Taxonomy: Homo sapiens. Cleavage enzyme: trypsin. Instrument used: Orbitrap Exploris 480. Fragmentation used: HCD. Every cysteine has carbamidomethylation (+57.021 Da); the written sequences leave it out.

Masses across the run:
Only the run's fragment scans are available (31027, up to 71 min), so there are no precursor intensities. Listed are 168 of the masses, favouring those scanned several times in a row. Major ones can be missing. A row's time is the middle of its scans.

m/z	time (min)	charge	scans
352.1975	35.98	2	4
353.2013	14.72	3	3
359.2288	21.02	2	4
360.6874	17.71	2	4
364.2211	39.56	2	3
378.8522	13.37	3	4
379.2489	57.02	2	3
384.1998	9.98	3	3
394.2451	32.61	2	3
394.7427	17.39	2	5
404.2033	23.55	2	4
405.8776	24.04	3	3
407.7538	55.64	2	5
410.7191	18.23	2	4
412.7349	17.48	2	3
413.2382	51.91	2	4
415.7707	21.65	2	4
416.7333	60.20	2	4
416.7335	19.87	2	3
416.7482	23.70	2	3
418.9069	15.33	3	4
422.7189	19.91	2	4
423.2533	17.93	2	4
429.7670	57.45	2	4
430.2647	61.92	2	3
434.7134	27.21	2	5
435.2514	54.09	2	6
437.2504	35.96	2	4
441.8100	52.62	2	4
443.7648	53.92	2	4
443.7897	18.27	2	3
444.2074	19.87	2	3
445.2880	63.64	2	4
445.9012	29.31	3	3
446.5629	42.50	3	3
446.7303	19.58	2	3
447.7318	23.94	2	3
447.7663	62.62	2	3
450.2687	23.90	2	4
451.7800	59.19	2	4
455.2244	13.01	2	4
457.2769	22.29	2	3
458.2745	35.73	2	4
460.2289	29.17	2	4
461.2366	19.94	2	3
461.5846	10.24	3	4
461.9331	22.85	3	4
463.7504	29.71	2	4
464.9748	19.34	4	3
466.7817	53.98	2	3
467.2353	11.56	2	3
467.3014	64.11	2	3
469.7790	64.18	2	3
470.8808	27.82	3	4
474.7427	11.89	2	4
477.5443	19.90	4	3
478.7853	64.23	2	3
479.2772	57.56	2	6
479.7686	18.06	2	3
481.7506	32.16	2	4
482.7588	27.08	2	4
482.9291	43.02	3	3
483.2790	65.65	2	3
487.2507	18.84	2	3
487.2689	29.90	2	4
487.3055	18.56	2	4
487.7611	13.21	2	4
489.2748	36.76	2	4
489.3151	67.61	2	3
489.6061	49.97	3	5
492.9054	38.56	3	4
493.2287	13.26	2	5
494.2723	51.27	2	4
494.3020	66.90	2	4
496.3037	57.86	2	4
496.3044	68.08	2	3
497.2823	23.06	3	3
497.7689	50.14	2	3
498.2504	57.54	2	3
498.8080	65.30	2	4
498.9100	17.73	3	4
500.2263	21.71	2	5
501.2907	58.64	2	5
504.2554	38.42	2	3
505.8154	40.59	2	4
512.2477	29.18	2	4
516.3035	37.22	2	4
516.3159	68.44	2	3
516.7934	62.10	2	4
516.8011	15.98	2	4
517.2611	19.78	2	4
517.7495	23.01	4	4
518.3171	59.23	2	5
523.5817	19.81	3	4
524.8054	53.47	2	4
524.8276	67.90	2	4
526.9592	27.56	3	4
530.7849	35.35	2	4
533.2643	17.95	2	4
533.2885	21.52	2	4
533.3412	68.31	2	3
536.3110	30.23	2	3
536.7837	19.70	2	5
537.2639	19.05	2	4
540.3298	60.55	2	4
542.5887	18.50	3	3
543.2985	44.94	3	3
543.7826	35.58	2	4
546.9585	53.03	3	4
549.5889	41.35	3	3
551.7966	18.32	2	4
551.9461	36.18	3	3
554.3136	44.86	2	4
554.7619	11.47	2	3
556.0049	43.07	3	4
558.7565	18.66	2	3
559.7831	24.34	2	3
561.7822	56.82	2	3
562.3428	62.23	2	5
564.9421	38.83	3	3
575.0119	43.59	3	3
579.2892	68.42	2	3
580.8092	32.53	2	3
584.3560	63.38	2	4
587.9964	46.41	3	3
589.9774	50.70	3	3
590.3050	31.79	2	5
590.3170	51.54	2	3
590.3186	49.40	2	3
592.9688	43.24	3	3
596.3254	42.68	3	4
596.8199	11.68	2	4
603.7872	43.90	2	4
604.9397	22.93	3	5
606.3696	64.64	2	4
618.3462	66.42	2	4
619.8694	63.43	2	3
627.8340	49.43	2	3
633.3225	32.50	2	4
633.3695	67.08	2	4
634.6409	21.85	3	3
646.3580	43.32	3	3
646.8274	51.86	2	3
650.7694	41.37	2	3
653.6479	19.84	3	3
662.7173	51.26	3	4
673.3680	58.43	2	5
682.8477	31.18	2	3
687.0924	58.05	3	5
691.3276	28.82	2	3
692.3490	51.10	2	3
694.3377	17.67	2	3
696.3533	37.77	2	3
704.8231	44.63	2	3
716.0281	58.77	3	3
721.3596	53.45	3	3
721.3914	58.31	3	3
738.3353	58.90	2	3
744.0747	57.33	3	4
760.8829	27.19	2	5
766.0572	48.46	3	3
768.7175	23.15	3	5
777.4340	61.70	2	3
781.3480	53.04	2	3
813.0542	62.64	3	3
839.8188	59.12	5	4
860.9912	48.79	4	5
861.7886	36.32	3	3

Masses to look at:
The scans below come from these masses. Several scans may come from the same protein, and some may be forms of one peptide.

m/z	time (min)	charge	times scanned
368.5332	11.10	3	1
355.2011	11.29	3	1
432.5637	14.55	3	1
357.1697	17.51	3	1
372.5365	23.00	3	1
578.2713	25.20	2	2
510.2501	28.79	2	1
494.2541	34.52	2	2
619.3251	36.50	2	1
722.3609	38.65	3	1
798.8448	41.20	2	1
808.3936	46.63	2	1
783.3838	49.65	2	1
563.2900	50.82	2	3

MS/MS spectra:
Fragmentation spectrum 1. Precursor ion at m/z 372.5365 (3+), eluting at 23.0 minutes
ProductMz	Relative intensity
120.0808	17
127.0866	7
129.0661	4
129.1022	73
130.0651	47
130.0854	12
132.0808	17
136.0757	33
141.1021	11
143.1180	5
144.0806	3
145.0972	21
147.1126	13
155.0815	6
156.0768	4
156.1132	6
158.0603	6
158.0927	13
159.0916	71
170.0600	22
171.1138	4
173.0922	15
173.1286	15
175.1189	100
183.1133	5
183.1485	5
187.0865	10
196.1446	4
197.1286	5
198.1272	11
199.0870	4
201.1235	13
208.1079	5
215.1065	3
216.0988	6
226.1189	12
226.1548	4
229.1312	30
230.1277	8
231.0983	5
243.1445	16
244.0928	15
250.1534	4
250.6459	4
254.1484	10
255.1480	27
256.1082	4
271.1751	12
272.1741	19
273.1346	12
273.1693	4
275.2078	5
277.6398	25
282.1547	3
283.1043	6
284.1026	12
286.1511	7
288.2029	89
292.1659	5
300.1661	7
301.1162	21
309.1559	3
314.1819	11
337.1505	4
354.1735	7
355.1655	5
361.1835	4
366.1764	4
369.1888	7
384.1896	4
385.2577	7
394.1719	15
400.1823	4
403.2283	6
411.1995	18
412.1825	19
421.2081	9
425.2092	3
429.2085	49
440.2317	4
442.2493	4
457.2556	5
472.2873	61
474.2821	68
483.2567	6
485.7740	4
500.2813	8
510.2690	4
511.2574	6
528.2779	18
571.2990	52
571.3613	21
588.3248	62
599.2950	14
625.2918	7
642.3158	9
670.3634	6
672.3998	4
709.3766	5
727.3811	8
Labelled peaks: 158.0927: y1-NH3, 159.0916: imm. W, 175.1189: y1, 215.1065: b4++, 216.0988: int(NE-CO), 226.1189: b2-NH3, 229.1312: y3-NH3++, 243.1445: b2, 244.0928: int(NE), 271.1751: y2-NH3, 283.1043: int(NEG-H2O), 286.1511: y4-NH3++, 288.2029: y2, 301.1162: int(NEG), 354.1735: b3-H2O, 400.1823: int(NEGV), 411.1995: b4-H2O, 412.1825: b4-NH3, 429.2085: b4, 457.2556: y3-NH3, 474.2821: y3, 500.2813: a5, 510.2690: b5-H2O, 528.2779: b5, 571.2990: y4-NH3, 588.3248: y4, 625.2918: b6-NH3, 642.3158: b6, 670.3634: y5-NH3, 727.3811: y6-NH3
Candidate sequences:
1) KNEGVNWLR 99%
Source protein: Charged multivesicular body protein 1a (CHMP1A, Q9HD42)

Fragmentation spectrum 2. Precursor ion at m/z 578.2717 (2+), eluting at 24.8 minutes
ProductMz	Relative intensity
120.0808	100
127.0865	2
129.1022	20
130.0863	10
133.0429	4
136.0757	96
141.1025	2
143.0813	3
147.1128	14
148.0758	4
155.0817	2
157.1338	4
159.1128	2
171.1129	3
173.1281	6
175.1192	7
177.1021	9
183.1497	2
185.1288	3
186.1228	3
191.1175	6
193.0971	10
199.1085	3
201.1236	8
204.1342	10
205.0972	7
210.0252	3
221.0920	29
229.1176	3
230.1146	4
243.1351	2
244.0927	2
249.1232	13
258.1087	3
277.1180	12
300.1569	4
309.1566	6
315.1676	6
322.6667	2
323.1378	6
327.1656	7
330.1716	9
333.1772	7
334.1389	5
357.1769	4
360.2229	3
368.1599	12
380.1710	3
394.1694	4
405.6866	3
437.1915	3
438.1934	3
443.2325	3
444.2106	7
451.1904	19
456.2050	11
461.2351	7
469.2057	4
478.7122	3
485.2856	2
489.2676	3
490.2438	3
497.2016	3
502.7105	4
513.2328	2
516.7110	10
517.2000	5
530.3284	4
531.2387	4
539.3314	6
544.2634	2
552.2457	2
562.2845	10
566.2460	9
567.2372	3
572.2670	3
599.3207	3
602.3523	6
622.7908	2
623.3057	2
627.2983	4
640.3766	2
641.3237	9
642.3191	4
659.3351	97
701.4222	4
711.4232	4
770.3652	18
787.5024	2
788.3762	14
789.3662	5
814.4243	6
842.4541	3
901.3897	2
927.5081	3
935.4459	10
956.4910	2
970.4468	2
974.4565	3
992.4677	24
Labelled peaks: 120.0808: imm. F, 129.1022: y1-H2O, 130.0863: y1-NH3, 136.0757: imm. Y, 147.1128: y1, 171.1129: int(PT-CO), 177.1021: int(GF-CO), 186.1228: y2-H2O, 193.0971: a2, 199.1085: int(PT), 204.1342: y2, 205.0972: int(GF), 221.0920: b2, 230.1146: int(TQ), 249.1232: int(FE-CO), 258.1087: int(QE), 277.1180: int(FE), 309.1566: int(PTQ-H2O), 315.1676: y3-H2O, 327.1656: int(PTQ), 330.1716: y6++, 333.1772: y3, 368.1599: b3, 444.2106: y4-NH3, 456.2050: int(EPTQ), 461.2351: y4, 469.2057: a4, 497.2016: b4, 513.2328: int(PTQEG), 562.2845: y5, 641.3237: y6-H2O, 659.3351: y6, 770.3652: y7-H2O, 788.3762: y7, 935.4459: y8, 974.4565: y9-H2O, 992.4677: y9
Candidate sequences:
1) YGFEPTQEGK 99%
Source protein: Large ribosomal subunit protein mL41 (MRPL41, Q8IXM3)
Likely co-fragmented peptide: AFDRHCNMVLENVK, 3+, precursor 578.28. Ions: 334.1389: b3, 360.2229: y3, 489.2676: y4, 490.2438: b4, 602.3523: y5, 627.2983: b5, 701.4222: y6

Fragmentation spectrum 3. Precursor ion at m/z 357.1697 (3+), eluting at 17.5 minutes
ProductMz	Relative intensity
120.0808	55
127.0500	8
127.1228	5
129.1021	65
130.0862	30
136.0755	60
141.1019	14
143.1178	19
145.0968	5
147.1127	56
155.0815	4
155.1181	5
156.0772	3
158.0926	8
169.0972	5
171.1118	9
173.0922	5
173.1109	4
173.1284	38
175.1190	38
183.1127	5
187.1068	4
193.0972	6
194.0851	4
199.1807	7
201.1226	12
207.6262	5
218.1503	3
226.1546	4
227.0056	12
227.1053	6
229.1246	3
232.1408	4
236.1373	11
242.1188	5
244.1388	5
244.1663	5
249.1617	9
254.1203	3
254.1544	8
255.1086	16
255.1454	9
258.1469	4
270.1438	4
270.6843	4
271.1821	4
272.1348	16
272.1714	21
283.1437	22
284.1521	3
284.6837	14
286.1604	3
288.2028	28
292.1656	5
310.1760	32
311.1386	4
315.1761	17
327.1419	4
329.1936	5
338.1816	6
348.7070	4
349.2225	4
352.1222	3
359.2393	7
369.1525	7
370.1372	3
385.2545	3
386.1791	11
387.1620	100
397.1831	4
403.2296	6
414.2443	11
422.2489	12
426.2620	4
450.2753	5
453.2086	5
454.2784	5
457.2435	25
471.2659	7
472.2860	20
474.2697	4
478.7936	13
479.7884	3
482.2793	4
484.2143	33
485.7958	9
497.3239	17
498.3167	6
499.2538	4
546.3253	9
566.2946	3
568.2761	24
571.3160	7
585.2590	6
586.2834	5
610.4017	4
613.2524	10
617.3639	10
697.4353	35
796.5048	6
Labelled peaks: 120.0808: imm. F, 129.1021: y1-H2O, 130.0862: y1-NH3, 136.0755: imm. Y, 147.1127: y1, 194.0851: b3++, 229.1246: y3++, 244.1388: a2, 255.1086: b2-NH3, 272.1348: b2, 292.1656: y2-H2O, 310.1760: y2, 369.1525: b3-H2O, 370.1372: b3-NH3, 387.1620: b3, 457.2435: y3, 484.2143: b4, 568.2761: y4-H2O, 585.2590: a5, 586.2834: y4, 613.2524: b5
Candidate sequences:
1) DRDPEFYK 99%
Source protein: Nucleolar complex protein 2 homolog (NOC2L, Q9Y3T9)

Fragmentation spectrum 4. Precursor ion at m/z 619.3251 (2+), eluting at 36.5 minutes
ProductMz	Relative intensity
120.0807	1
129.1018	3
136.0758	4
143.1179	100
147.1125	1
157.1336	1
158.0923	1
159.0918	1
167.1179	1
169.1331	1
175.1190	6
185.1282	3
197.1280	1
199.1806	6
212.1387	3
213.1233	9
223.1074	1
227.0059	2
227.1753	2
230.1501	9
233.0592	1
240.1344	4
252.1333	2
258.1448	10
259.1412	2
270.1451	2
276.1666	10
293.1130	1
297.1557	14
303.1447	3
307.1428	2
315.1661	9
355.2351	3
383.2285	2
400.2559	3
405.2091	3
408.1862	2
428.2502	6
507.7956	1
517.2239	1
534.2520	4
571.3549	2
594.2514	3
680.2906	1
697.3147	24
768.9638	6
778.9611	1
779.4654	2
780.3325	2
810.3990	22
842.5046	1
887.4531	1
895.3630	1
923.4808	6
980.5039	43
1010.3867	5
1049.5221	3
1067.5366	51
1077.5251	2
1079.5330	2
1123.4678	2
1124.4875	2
Labelled peaks: nothing assigned
Candidate sequences: no peptide assigned

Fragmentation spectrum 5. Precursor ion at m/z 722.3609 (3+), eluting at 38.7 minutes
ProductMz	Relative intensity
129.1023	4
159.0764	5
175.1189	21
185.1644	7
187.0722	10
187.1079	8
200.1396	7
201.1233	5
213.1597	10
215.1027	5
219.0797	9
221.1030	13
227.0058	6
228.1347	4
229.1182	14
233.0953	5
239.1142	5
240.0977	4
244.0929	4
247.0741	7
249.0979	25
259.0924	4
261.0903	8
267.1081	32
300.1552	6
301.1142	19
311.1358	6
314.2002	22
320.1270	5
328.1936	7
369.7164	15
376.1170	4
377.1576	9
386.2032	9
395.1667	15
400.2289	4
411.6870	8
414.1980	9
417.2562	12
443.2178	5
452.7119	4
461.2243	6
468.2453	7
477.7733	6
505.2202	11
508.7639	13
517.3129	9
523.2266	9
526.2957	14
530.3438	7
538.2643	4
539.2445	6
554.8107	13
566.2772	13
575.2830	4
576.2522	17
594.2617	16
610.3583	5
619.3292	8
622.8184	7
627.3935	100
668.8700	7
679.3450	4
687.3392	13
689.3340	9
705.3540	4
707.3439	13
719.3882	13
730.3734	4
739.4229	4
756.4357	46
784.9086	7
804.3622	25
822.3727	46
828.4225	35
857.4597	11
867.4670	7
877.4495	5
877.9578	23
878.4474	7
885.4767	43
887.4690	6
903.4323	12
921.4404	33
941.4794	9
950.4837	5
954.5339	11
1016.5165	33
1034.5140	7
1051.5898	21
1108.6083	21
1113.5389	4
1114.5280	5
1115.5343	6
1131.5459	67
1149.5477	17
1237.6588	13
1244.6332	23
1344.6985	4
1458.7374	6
Labelled peaks: 175.1189: y1, 185.1644: int(VL-CO), 187.1079: int(DV-CO), 200.1396: int(IN-CO), 201.1233: int(LD-CO), 213.1597: int(VL), 215.1027: int(DV), 219.0797: int(DM-CO), 228.1347: int(IN), 229.1182: int(LD), 233.0953: int(ME-CO), 239.1142: a2, 247.0741: int(DM), 249.0979: b2-H2O, 259.0924: int(EE), 261.0903: int(ME), 267.1081: b2, 300.1552: int(ALD), 314.2002: y5++, 369.7164: y6-H2O++, 376.1170: int(DME), 377.1576: b3-H2O, 395.1667: b3, 400.2289: y3-NH3, 411.6870: b7++, 417.2562: y3, 452.7119: b8-NH3++, 461.2243: b8++, 505.2202: b4-H2O, 508.7639: y8++, 523.2266: b4, 530.3438: y4, 566.2772: y9++, 575.2830: b10++, 576.2522: b5-H2O, 594.2617: b5, 622.8184: y10++, 627.3935: y5, 679.3450: y17+++, 689.3340: b6-H2O, 707.3439: b6, 756.4357: y6, 804.3622: b7-H2O, 822.3727: b7, 867.4670: y7-H2O, 877.4495: y15-NH3++, 885.4767: y7, 903.4323: b8-H2O, 921.4404: b8, 941.4794: y16-NH3++, 1016.5165: y8, 1113.5389: y9-H2O, 1114.5280: y9-NH3, 1115.5343: y9-NH3 M+1, 1131.5459: y9, 1149.5477: b10, 1244.6332: y10, 1458.7374: y12
Candidate sequences:
1) EHQQALDVLDMEEPINKR 99%
Source protein: Cell division cycle protein 16 homolog (CDC16, Q13042)

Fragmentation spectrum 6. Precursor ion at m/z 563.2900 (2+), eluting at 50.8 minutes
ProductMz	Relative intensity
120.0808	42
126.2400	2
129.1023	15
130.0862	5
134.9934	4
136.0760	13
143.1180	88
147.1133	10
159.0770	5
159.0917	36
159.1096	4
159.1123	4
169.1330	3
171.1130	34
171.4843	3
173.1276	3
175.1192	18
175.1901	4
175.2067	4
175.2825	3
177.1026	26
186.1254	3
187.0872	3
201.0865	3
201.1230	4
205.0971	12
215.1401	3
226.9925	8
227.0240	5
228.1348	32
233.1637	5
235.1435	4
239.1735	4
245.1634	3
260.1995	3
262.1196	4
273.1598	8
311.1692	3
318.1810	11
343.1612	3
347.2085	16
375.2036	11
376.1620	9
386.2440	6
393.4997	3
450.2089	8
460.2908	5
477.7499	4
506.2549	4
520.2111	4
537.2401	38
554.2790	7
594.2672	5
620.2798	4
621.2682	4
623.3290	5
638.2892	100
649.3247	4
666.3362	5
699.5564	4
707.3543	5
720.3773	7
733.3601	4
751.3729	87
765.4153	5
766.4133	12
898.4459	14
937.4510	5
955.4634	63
Labelled peaks: 120.0808: imm. F, 143.1180: a2, 159.0917: imm. W, 171.1130: b2, 175.1192: y1, 177.1026: int(GF-CO), 205.0971: int(GF), 215.1401: int(LT), 228.1348: b3, 318.1810: int(IGF), 347.2085: a4, 375.2036: b4, 376.1620: y2-NH3, 450.2089: y3, 520.2111: y4-NH3, 537.2401: y4, 554.2790: prec-H2O++, 620.2798: y5-H2O, 621.2682: y5-NH3, 638.2892: y5, 733.3601: y6-H2O, 751.3729: y6, 898.4459: y7, 937.4510: y8-H2O, 955.4634: y8
Candidate sequences:
1) GIGFLTSGW[+31.9898]R 90%
Source protein: Large ribosomal subunit protein mL41 (MRPL41, Q8IXM3)

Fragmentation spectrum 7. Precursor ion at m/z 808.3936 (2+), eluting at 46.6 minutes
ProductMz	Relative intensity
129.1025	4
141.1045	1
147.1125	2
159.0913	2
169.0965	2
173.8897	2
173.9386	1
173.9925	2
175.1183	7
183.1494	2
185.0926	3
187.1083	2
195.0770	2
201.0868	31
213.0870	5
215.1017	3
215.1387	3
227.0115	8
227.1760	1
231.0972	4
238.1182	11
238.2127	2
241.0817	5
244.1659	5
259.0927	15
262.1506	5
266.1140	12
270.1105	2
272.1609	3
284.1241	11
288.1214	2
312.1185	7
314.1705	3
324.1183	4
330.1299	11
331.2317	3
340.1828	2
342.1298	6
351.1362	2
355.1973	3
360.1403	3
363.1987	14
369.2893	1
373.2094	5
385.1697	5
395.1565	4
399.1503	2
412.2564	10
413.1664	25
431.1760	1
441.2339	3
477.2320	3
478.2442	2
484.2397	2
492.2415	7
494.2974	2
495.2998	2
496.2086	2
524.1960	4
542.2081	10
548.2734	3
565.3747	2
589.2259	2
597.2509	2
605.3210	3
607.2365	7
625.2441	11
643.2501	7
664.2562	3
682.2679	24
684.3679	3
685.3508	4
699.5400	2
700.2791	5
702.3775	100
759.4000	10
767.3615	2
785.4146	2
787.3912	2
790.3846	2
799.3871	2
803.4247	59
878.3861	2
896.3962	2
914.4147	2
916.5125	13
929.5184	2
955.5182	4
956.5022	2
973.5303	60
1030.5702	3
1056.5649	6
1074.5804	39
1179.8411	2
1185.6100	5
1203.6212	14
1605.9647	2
Labelled peaks: 175.1183: y1, 185.0926: a2, 195.0770: b2-H2O, 201.0868: int(AE), 213.0870: b2, 215.1387: int(LT), 231.0972: int(ET), 241.0817: int(EE-H2O), 259.0927: int(EE), 262.1506: y2, 266.1140: b3-H2O, 270.1105: int(ETG-H2O), 272.1609: int(TGL), 284.1241: b3, 288.1214: int(ETG), 312.1185: int(AEE-H2O), 330.1299: int(AEE), 342.1298: int(EET-H2O), 360.1403: int(EET), 363.1987: y3, 373.2094: int(TGLT), 385.1697: a4, 395.1565: b4-H2O, 413.1664: b4, 431.1760: int(TAEE), 441.2339: int(TPLE), 492.2415: y4, 524.1960: b5-H2O, 542.2081: b5, 605.3210: y5, 625.2441: b6-H2O, 643.2501: b6, 682.2679: b7-H2O, 684.3679: y6-H2O, 685.3508: y6-NH3, 700.2791: b7, 702.3775: y6, 785.4146: y7-H2O, 799.3871: prec-H2O++, 803.4247: y7, 896.3962: b9-H2O, 914.4147: b9, 916.5125: y8, 955.5182: y9-H2O, 956.5022: y9-NH3, 973.5303: y9, 1056.5649: y10-H2O, 1074.5804: y10, 1185.6100: y11-H2O, 1203.6212: y11
Candidate sequences:
1) [-17.0265]-QTAEETGLTPLETSR 99%
Source protein: Cell division cycle protein 16 homolog (CDC16, Q13042)

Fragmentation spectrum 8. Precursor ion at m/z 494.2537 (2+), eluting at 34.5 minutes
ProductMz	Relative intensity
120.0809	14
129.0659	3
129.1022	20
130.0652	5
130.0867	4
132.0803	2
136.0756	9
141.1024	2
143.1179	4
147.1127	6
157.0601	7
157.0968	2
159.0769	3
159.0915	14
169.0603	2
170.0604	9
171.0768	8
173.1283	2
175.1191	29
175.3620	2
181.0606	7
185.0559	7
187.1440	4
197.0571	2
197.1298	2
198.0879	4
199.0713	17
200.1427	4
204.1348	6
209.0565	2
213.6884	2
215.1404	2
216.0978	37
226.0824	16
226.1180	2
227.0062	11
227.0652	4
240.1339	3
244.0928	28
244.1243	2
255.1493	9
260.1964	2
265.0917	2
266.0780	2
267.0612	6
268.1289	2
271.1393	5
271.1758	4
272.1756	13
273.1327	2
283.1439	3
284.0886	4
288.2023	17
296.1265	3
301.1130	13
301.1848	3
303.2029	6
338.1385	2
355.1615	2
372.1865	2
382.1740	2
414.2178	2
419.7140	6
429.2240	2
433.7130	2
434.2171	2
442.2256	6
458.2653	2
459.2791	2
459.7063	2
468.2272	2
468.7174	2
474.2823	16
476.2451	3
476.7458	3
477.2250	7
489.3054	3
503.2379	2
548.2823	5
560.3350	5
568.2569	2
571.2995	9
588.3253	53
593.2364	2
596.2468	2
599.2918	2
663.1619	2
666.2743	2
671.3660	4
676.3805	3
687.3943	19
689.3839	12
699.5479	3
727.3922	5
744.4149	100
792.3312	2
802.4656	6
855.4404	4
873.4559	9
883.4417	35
Relative to scan 1, this peptide measures about 128.09 Da lighter. The peaks in common include that scan's y1, y2, y3 and y4. Shifted by that mass: that scan's b4 to 301.1130 (b3 here).
Labelled peaks: 129.1022: int(GV-CO), 157.0968: int(GV), 159.0915: imm. W, 175.1191: y1, 216.0978: a2, 226.0824: b2-H2O, 227.0652: b2-NH3, 244.0928: b2, 271.1393: int(GVN), 271.1758: y2-NH3, 284.0886: b3-NH3, 288.2023: y2, 301.1130: b3, 382.1740: b4-H2O, 474.2823: y3, 571.2995: y4-NH3, 588.3253: y4, 687.3943: y5, 727.3922: y6-NH3, 744.4149: y6, 855.4404: y7-H2O, 873.4559: y7
Candidate sequences:
1) NEGVNWLR 99%
Source protein: Charged multivesicular body protein 1a (CHMP1A, Q9HD42)

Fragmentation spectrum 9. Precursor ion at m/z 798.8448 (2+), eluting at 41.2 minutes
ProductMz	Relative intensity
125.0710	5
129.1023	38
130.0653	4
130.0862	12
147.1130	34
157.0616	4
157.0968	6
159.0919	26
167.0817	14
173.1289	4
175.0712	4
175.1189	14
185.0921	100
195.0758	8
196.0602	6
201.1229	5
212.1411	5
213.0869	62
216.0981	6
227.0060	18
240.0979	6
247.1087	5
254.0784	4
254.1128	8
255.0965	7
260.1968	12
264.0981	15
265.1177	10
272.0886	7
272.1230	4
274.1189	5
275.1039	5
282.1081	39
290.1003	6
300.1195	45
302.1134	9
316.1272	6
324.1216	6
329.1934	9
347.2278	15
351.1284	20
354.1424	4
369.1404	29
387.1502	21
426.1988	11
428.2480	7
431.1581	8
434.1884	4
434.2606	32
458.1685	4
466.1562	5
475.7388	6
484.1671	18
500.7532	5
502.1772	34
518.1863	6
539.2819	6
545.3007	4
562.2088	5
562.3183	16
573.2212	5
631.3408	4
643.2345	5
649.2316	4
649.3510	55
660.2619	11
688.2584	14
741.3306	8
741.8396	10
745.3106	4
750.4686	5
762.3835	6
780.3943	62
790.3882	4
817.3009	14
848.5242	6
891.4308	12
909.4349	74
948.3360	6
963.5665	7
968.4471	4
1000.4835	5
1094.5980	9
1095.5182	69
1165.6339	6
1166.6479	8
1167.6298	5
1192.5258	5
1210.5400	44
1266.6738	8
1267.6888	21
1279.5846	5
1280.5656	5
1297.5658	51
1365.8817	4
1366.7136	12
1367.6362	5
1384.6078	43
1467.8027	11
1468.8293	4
Labelled peaks: 129.1023: y1-H2O, 130.0862: y1-NH3, 147.1130: y1, 157.0616: int(SS-H2O), 159.0919: imm. W, 173.1289: int(SI-CO), 175.0712: int(SS), 185.0921: a2, 195.0758: b2-H2O, 201.1229: int(SI), 213.0869: b2, 216.0981: int(SQ), 260.1968: y2, 272.0886: int(SSD-H2O), 272.1230: a3, 274.1189: int(DW-CO), 282.1081: b3-H2O, 290.1003: int(SSD), 300.1195: b3, 302.1134: int(DW), 316.1272: int(WE), 347.2278: y3, 369.1404: b4-H2O, 387.1502: b4, 431.1581: int(DWE), 434.2606: y4, 484.1671: b5-H2O, 502.1772: b5, 518.1863: int(SDWE), 562.3183: y5, 631.3408: y6-H2O, 649.3510: y6, 660.2619: a6, 688.2584: b6, 741.3306: y13++, 762.3835: y7-H2O, 780.3943: y7, 817.3009: b7, 891.4308: y8-H2O, 909.4349: y8, 948.3360: b8, 1095.5182: y9, 1192.5258: y10-H2O, 1210.5400: y10, 1297.5658: y11, 1384.6078: y12
Candidate sequences:
1) DPSSDWEMSQSSIK 99%
Source protein: Cell division cycle protein 16 homolog (CDC16, Q13042)

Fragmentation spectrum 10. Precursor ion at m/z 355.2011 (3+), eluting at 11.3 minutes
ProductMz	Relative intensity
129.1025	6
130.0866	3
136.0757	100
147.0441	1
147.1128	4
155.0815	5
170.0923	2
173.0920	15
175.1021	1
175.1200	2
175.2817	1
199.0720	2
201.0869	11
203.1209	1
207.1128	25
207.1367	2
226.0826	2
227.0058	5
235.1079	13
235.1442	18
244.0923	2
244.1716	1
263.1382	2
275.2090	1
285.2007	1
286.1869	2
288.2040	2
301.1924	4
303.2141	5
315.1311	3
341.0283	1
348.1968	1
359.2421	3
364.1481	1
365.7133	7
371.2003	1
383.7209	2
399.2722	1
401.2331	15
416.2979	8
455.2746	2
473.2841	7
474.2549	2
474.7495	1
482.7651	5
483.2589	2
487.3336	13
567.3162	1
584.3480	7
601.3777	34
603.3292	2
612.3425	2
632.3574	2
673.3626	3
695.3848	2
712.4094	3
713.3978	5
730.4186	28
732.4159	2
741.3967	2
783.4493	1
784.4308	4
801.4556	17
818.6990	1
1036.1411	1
Labelled peaks: 129.1025: y1-H2O, 130.0866: y1-NH3, 136.0757: imm. Y, 147.1128: y1, 173.0920: int(AE-CO), 201.0869: int(AE), 207.1128: int(YA-CO), 226.0826: int(EN-H2O), 235.1079: int(YA), 235.1442: a2, 244.0923: int(EN), 244.1716: y4++, 263.1382: b2, 285.2007: y2-H2O, 286.1869: y2-NH3, 301.1924: y5++, 303.2141: y2, 315.1311: int(AEN), 364.1481: int(YAE), 365.7133: y6++, 399.2722: y3-NH3, 401.2331: y7++, 416.2979: y3, 455.2746: int(NAIR), 474.2549: y8-NH3++, 482.7651: y8++, 487.3336: y4, 584.3480: y5-NH3, 601.3777: y5, 712.4094: y6-H2O, 713.3978: y6-NH3, 730.4186: y6, 783.4493: y7-H2O, 784.4308: y7-NH3, 801.4556: y7
Candidate sequences:
1) VYAENAIRK 99%
Source protein: Charged multivesicular body protein 1a (CHMP1A, Q9HD42)

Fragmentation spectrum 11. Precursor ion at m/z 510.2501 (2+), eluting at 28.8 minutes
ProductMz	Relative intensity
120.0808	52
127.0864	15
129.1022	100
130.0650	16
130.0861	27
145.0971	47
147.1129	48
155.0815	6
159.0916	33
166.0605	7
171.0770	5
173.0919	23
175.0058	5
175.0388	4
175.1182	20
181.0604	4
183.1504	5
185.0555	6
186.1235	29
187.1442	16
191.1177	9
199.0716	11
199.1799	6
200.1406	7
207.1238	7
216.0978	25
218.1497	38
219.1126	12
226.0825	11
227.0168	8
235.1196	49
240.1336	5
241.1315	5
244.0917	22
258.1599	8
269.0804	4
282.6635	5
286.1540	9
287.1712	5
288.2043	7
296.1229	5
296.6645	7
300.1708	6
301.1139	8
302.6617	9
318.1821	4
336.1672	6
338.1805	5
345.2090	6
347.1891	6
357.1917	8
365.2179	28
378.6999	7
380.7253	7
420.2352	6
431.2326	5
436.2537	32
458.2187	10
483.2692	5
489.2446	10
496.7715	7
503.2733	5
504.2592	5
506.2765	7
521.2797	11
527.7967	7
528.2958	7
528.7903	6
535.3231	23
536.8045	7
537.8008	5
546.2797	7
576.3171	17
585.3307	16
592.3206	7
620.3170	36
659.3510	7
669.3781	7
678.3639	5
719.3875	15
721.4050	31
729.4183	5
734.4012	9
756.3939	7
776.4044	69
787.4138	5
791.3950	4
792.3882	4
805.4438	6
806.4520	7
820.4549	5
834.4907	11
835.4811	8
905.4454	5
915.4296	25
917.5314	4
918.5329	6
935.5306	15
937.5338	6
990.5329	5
Relative to scan 8, the neutral mass is about 31.99 Da heavier. Shared peaks include scan 8's b2, b3, y1 and y2. Shifted by that mass: scan 8's y3 to 506.2765, y4 to 620.3170, y5 to 719.3875, y6 to 776.4044, y7 to 905.4454.
Labelled peaks: 159.0916: imm. W, 175.1182: y1, 216.0978: a2, 226.0825: b2-H2O, 244.0917: b2, 288.2043: y2, 301.1139: b3, 489.2446: y3-NH3, 506.2765: y3, 620.3170: y4, 719.3875: y5, 776.4044: y6, 905.4454: y7
Candidate sequences:
1) NEGVNW[+31.9898]LR 90%
Source protein: Charged multivesicular body protein 1a (CHMP1A, Q9HD42)

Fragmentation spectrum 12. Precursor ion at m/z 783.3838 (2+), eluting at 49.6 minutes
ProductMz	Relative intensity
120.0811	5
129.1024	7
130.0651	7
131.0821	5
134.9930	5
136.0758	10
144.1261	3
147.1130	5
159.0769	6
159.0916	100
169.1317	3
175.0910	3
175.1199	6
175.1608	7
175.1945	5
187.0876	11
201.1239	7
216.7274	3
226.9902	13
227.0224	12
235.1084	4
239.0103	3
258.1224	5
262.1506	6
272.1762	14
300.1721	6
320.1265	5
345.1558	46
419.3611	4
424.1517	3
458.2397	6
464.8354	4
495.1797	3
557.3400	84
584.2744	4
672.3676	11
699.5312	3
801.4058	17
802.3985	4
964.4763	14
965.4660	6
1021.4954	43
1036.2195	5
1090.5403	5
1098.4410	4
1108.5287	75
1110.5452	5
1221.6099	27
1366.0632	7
Labelled peaks: 131.0821: a2, 136.0758: imm. Y, 159.0769: b2, 159.0916: imm. W, 175.1199: y1, 201.1239: int(LS), 258.1224: int(AW), 262.1506: y2, 272.1762: int(WL-CO), 300.1721: int(WL), 345.1558: b3, 458.2397: b4, 557.3400: y5, 672.3676: y6, 801.4058: y7, 964.4763: y8, 1021.4954: y9, 1108.5287: y10, 1221.6099: y11
Candidate sequences:
1) SAWLSGYEN[+0.9840]PVVSR 99%
Source protein: Prolyl 4-hydroxylase subunit alpha-1 (P4HA1, P13674)

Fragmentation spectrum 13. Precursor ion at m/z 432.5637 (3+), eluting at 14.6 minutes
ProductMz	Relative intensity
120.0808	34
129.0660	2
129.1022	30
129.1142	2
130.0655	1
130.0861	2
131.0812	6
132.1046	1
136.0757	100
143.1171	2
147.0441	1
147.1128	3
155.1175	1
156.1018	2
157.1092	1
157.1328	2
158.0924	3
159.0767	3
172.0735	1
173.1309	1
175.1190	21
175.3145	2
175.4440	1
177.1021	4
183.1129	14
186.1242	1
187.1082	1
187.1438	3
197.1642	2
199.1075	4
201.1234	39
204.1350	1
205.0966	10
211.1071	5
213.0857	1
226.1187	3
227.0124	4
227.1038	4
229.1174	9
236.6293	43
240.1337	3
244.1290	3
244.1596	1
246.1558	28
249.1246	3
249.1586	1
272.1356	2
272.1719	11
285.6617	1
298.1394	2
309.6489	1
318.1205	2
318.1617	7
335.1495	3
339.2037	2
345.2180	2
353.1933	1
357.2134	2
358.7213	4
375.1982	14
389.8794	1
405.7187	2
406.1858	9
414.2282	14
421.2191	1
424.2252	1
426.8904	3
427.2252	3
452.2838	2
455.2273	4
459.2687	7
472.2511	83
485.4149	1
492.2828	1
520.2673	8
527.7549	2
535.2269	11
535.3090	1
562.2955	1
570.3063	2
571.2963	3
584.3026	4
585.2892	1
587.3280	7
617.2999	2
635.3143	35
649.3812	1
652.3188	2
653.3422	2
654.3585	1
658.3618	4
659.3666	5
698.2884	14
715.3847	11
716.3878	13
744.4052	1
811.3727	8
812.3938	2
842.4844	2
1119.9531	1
Labelled peaks: 129.1142: imm. R, 136.0757: imm. Y, 157.1092: y1-H2O, 158.0924: y1-NH3, 175.1190: y1, 318.1205: y2-NH3, 335.1495: y2, 339.2037: b3-H2O, 357.2134: b3, 406.1858: y3, 426.8904: prec-NH3+++, 427.2252: prec-NH3+++ M+1, 527.7549: y8++, 535.2269: y4, 584.3026: y9++, 698.2884: y5, 811.3727: y6
Candidate sequences:
1) KLDKLYEACR 99%
Source protein: Cell division cycle protein 16 homolog (CDC16, Q13042)
Likely co-fragmented peptide: FGAQNVAR, 2+, precursor 431.73. Ions: 205.0966: b2, 246.1558: y2, 459.2687: y4, 587.3280: y5, 617.2999: b6, 658.3618: y6, 715.3847: y7

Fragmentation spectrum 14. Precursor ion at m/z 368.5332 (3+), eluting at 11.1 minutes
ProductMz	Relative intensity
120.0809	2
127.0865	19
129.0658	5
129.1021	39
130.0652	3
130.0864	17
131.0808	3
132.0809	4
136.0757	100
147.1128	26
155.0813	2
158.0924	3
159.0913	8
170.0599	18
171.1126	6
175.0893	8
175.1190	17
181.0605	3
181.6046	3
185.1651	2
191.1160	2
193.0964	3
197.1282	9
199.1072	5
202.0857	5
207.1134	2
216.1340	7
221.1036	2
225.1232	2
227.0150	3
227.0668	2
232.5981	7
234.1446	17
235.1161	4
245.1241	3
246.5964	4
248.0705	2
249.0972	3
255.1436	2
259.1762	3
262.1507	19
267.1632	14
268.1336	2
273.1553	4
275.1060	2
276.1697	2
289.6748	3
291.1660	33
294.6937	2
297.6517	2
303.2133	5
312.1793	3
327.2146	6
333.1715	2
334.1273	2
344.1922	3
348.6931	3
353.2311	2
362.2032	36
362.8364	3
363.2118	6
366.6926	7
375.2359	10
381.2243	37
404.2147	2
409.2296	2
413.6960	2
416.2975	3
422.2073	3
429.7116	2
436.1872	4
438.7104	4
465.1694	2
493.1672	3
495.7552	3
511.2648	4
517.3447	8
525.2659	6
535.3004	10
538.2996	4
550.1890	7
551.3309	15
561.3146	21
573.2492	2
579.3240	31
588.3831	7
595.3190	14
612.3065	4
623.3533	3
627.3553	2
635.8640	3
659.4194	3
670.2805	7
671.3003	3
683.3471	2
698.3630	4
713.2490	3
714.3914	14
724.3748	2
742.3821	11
Labelled peaks: 129.0658: int(AG), 129.1021: y1-H2O, 130.0864: y1-NH3, 136.0757: imm. Y, 147.1128: y1, 171.1126: int(PT-CO), 181.6046: y4++, 191.1160: b3++, 197.1282: a2, 199.1072: int(PT), 207.1134: b2-H2O, 216.1340: y2-H2O, 225.1232: b2, 234.1446: y2, 273.1553: y3-H2O, 291.1660: y3, 344.1922: y4-H2O, 353.2311: a3, 362.2032: y4, 363.2118: b3-H2O, 381.2243: b3, 525.2659: y5, 551.3309: a5, 561.3146: b5-H2O, 579.3240: b5, 714.3914: a6, 724.3748: b6-H2O, 742.3821: b6
Candidate sequences:
1) [-18.0106]-EIRPTYAGSK 65%
Source protein: Cyclin-dependent kinase 2-associated protein 1 (CDK2AP1, O14519) (or a close relative), if the peptide is right

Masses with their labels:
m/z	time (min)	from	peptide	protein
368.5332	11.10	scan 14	[-18.0106]-EIRPTYAGSK (uncertain)	CDK2AP1 (or a close relative), if the peptide is right
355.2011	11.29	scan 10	VYAENAIRK	CHMP1A
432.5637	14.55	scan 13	KLDKLYEACR	CDC16
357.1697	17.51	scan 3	DRDPEFYK	NOC2L
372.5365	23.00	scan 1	KNEGVNWLR	CHMP1A
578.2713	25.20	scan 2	YGFEPTQEGK	MRPL41
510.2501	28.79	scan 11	NEGVNW[+31.9898]LR	CHMP1A
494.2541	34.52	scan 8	NEGVNWLR	CHMP1A
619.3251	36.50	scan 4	not assigned	-
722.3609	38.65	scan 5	EHQQALDVLDMEEPINKR	CDC16
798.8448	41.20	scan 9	DPSSDWEMSQSSIK	CDC16
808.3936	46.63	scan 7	[-17.0265]-QTAEETGLTPLETSR	CDC16
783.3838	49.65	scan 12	SAWLSGYEN[+0.9840]PVVSR	P4HA1
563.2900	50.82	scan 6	GIGFLTSGW[+31.9898]R	MRPL41

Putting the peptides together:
- Scans 1, 8, 10 and 11: 3 peptides of Charged multivesicular body protein 1a (CHMP1A, Q9HD42). These scans cover residues 47-64 of its 196 residues.
- Scans 2 and 6: 2 peptides of Large ribosomal subunit protein mL41 (MRPL41, Q8IXM3). These scans cover residues 40-49 and 117-126 of its 137 residues.
- Scans 5, 7, 9 and 13: 4 peptides of Cell division cycle protein 16 homolog (CDC16, Q13042). These scans cover residues 64-73, 85-102, 116-129 and 573-587 of its 620 residues.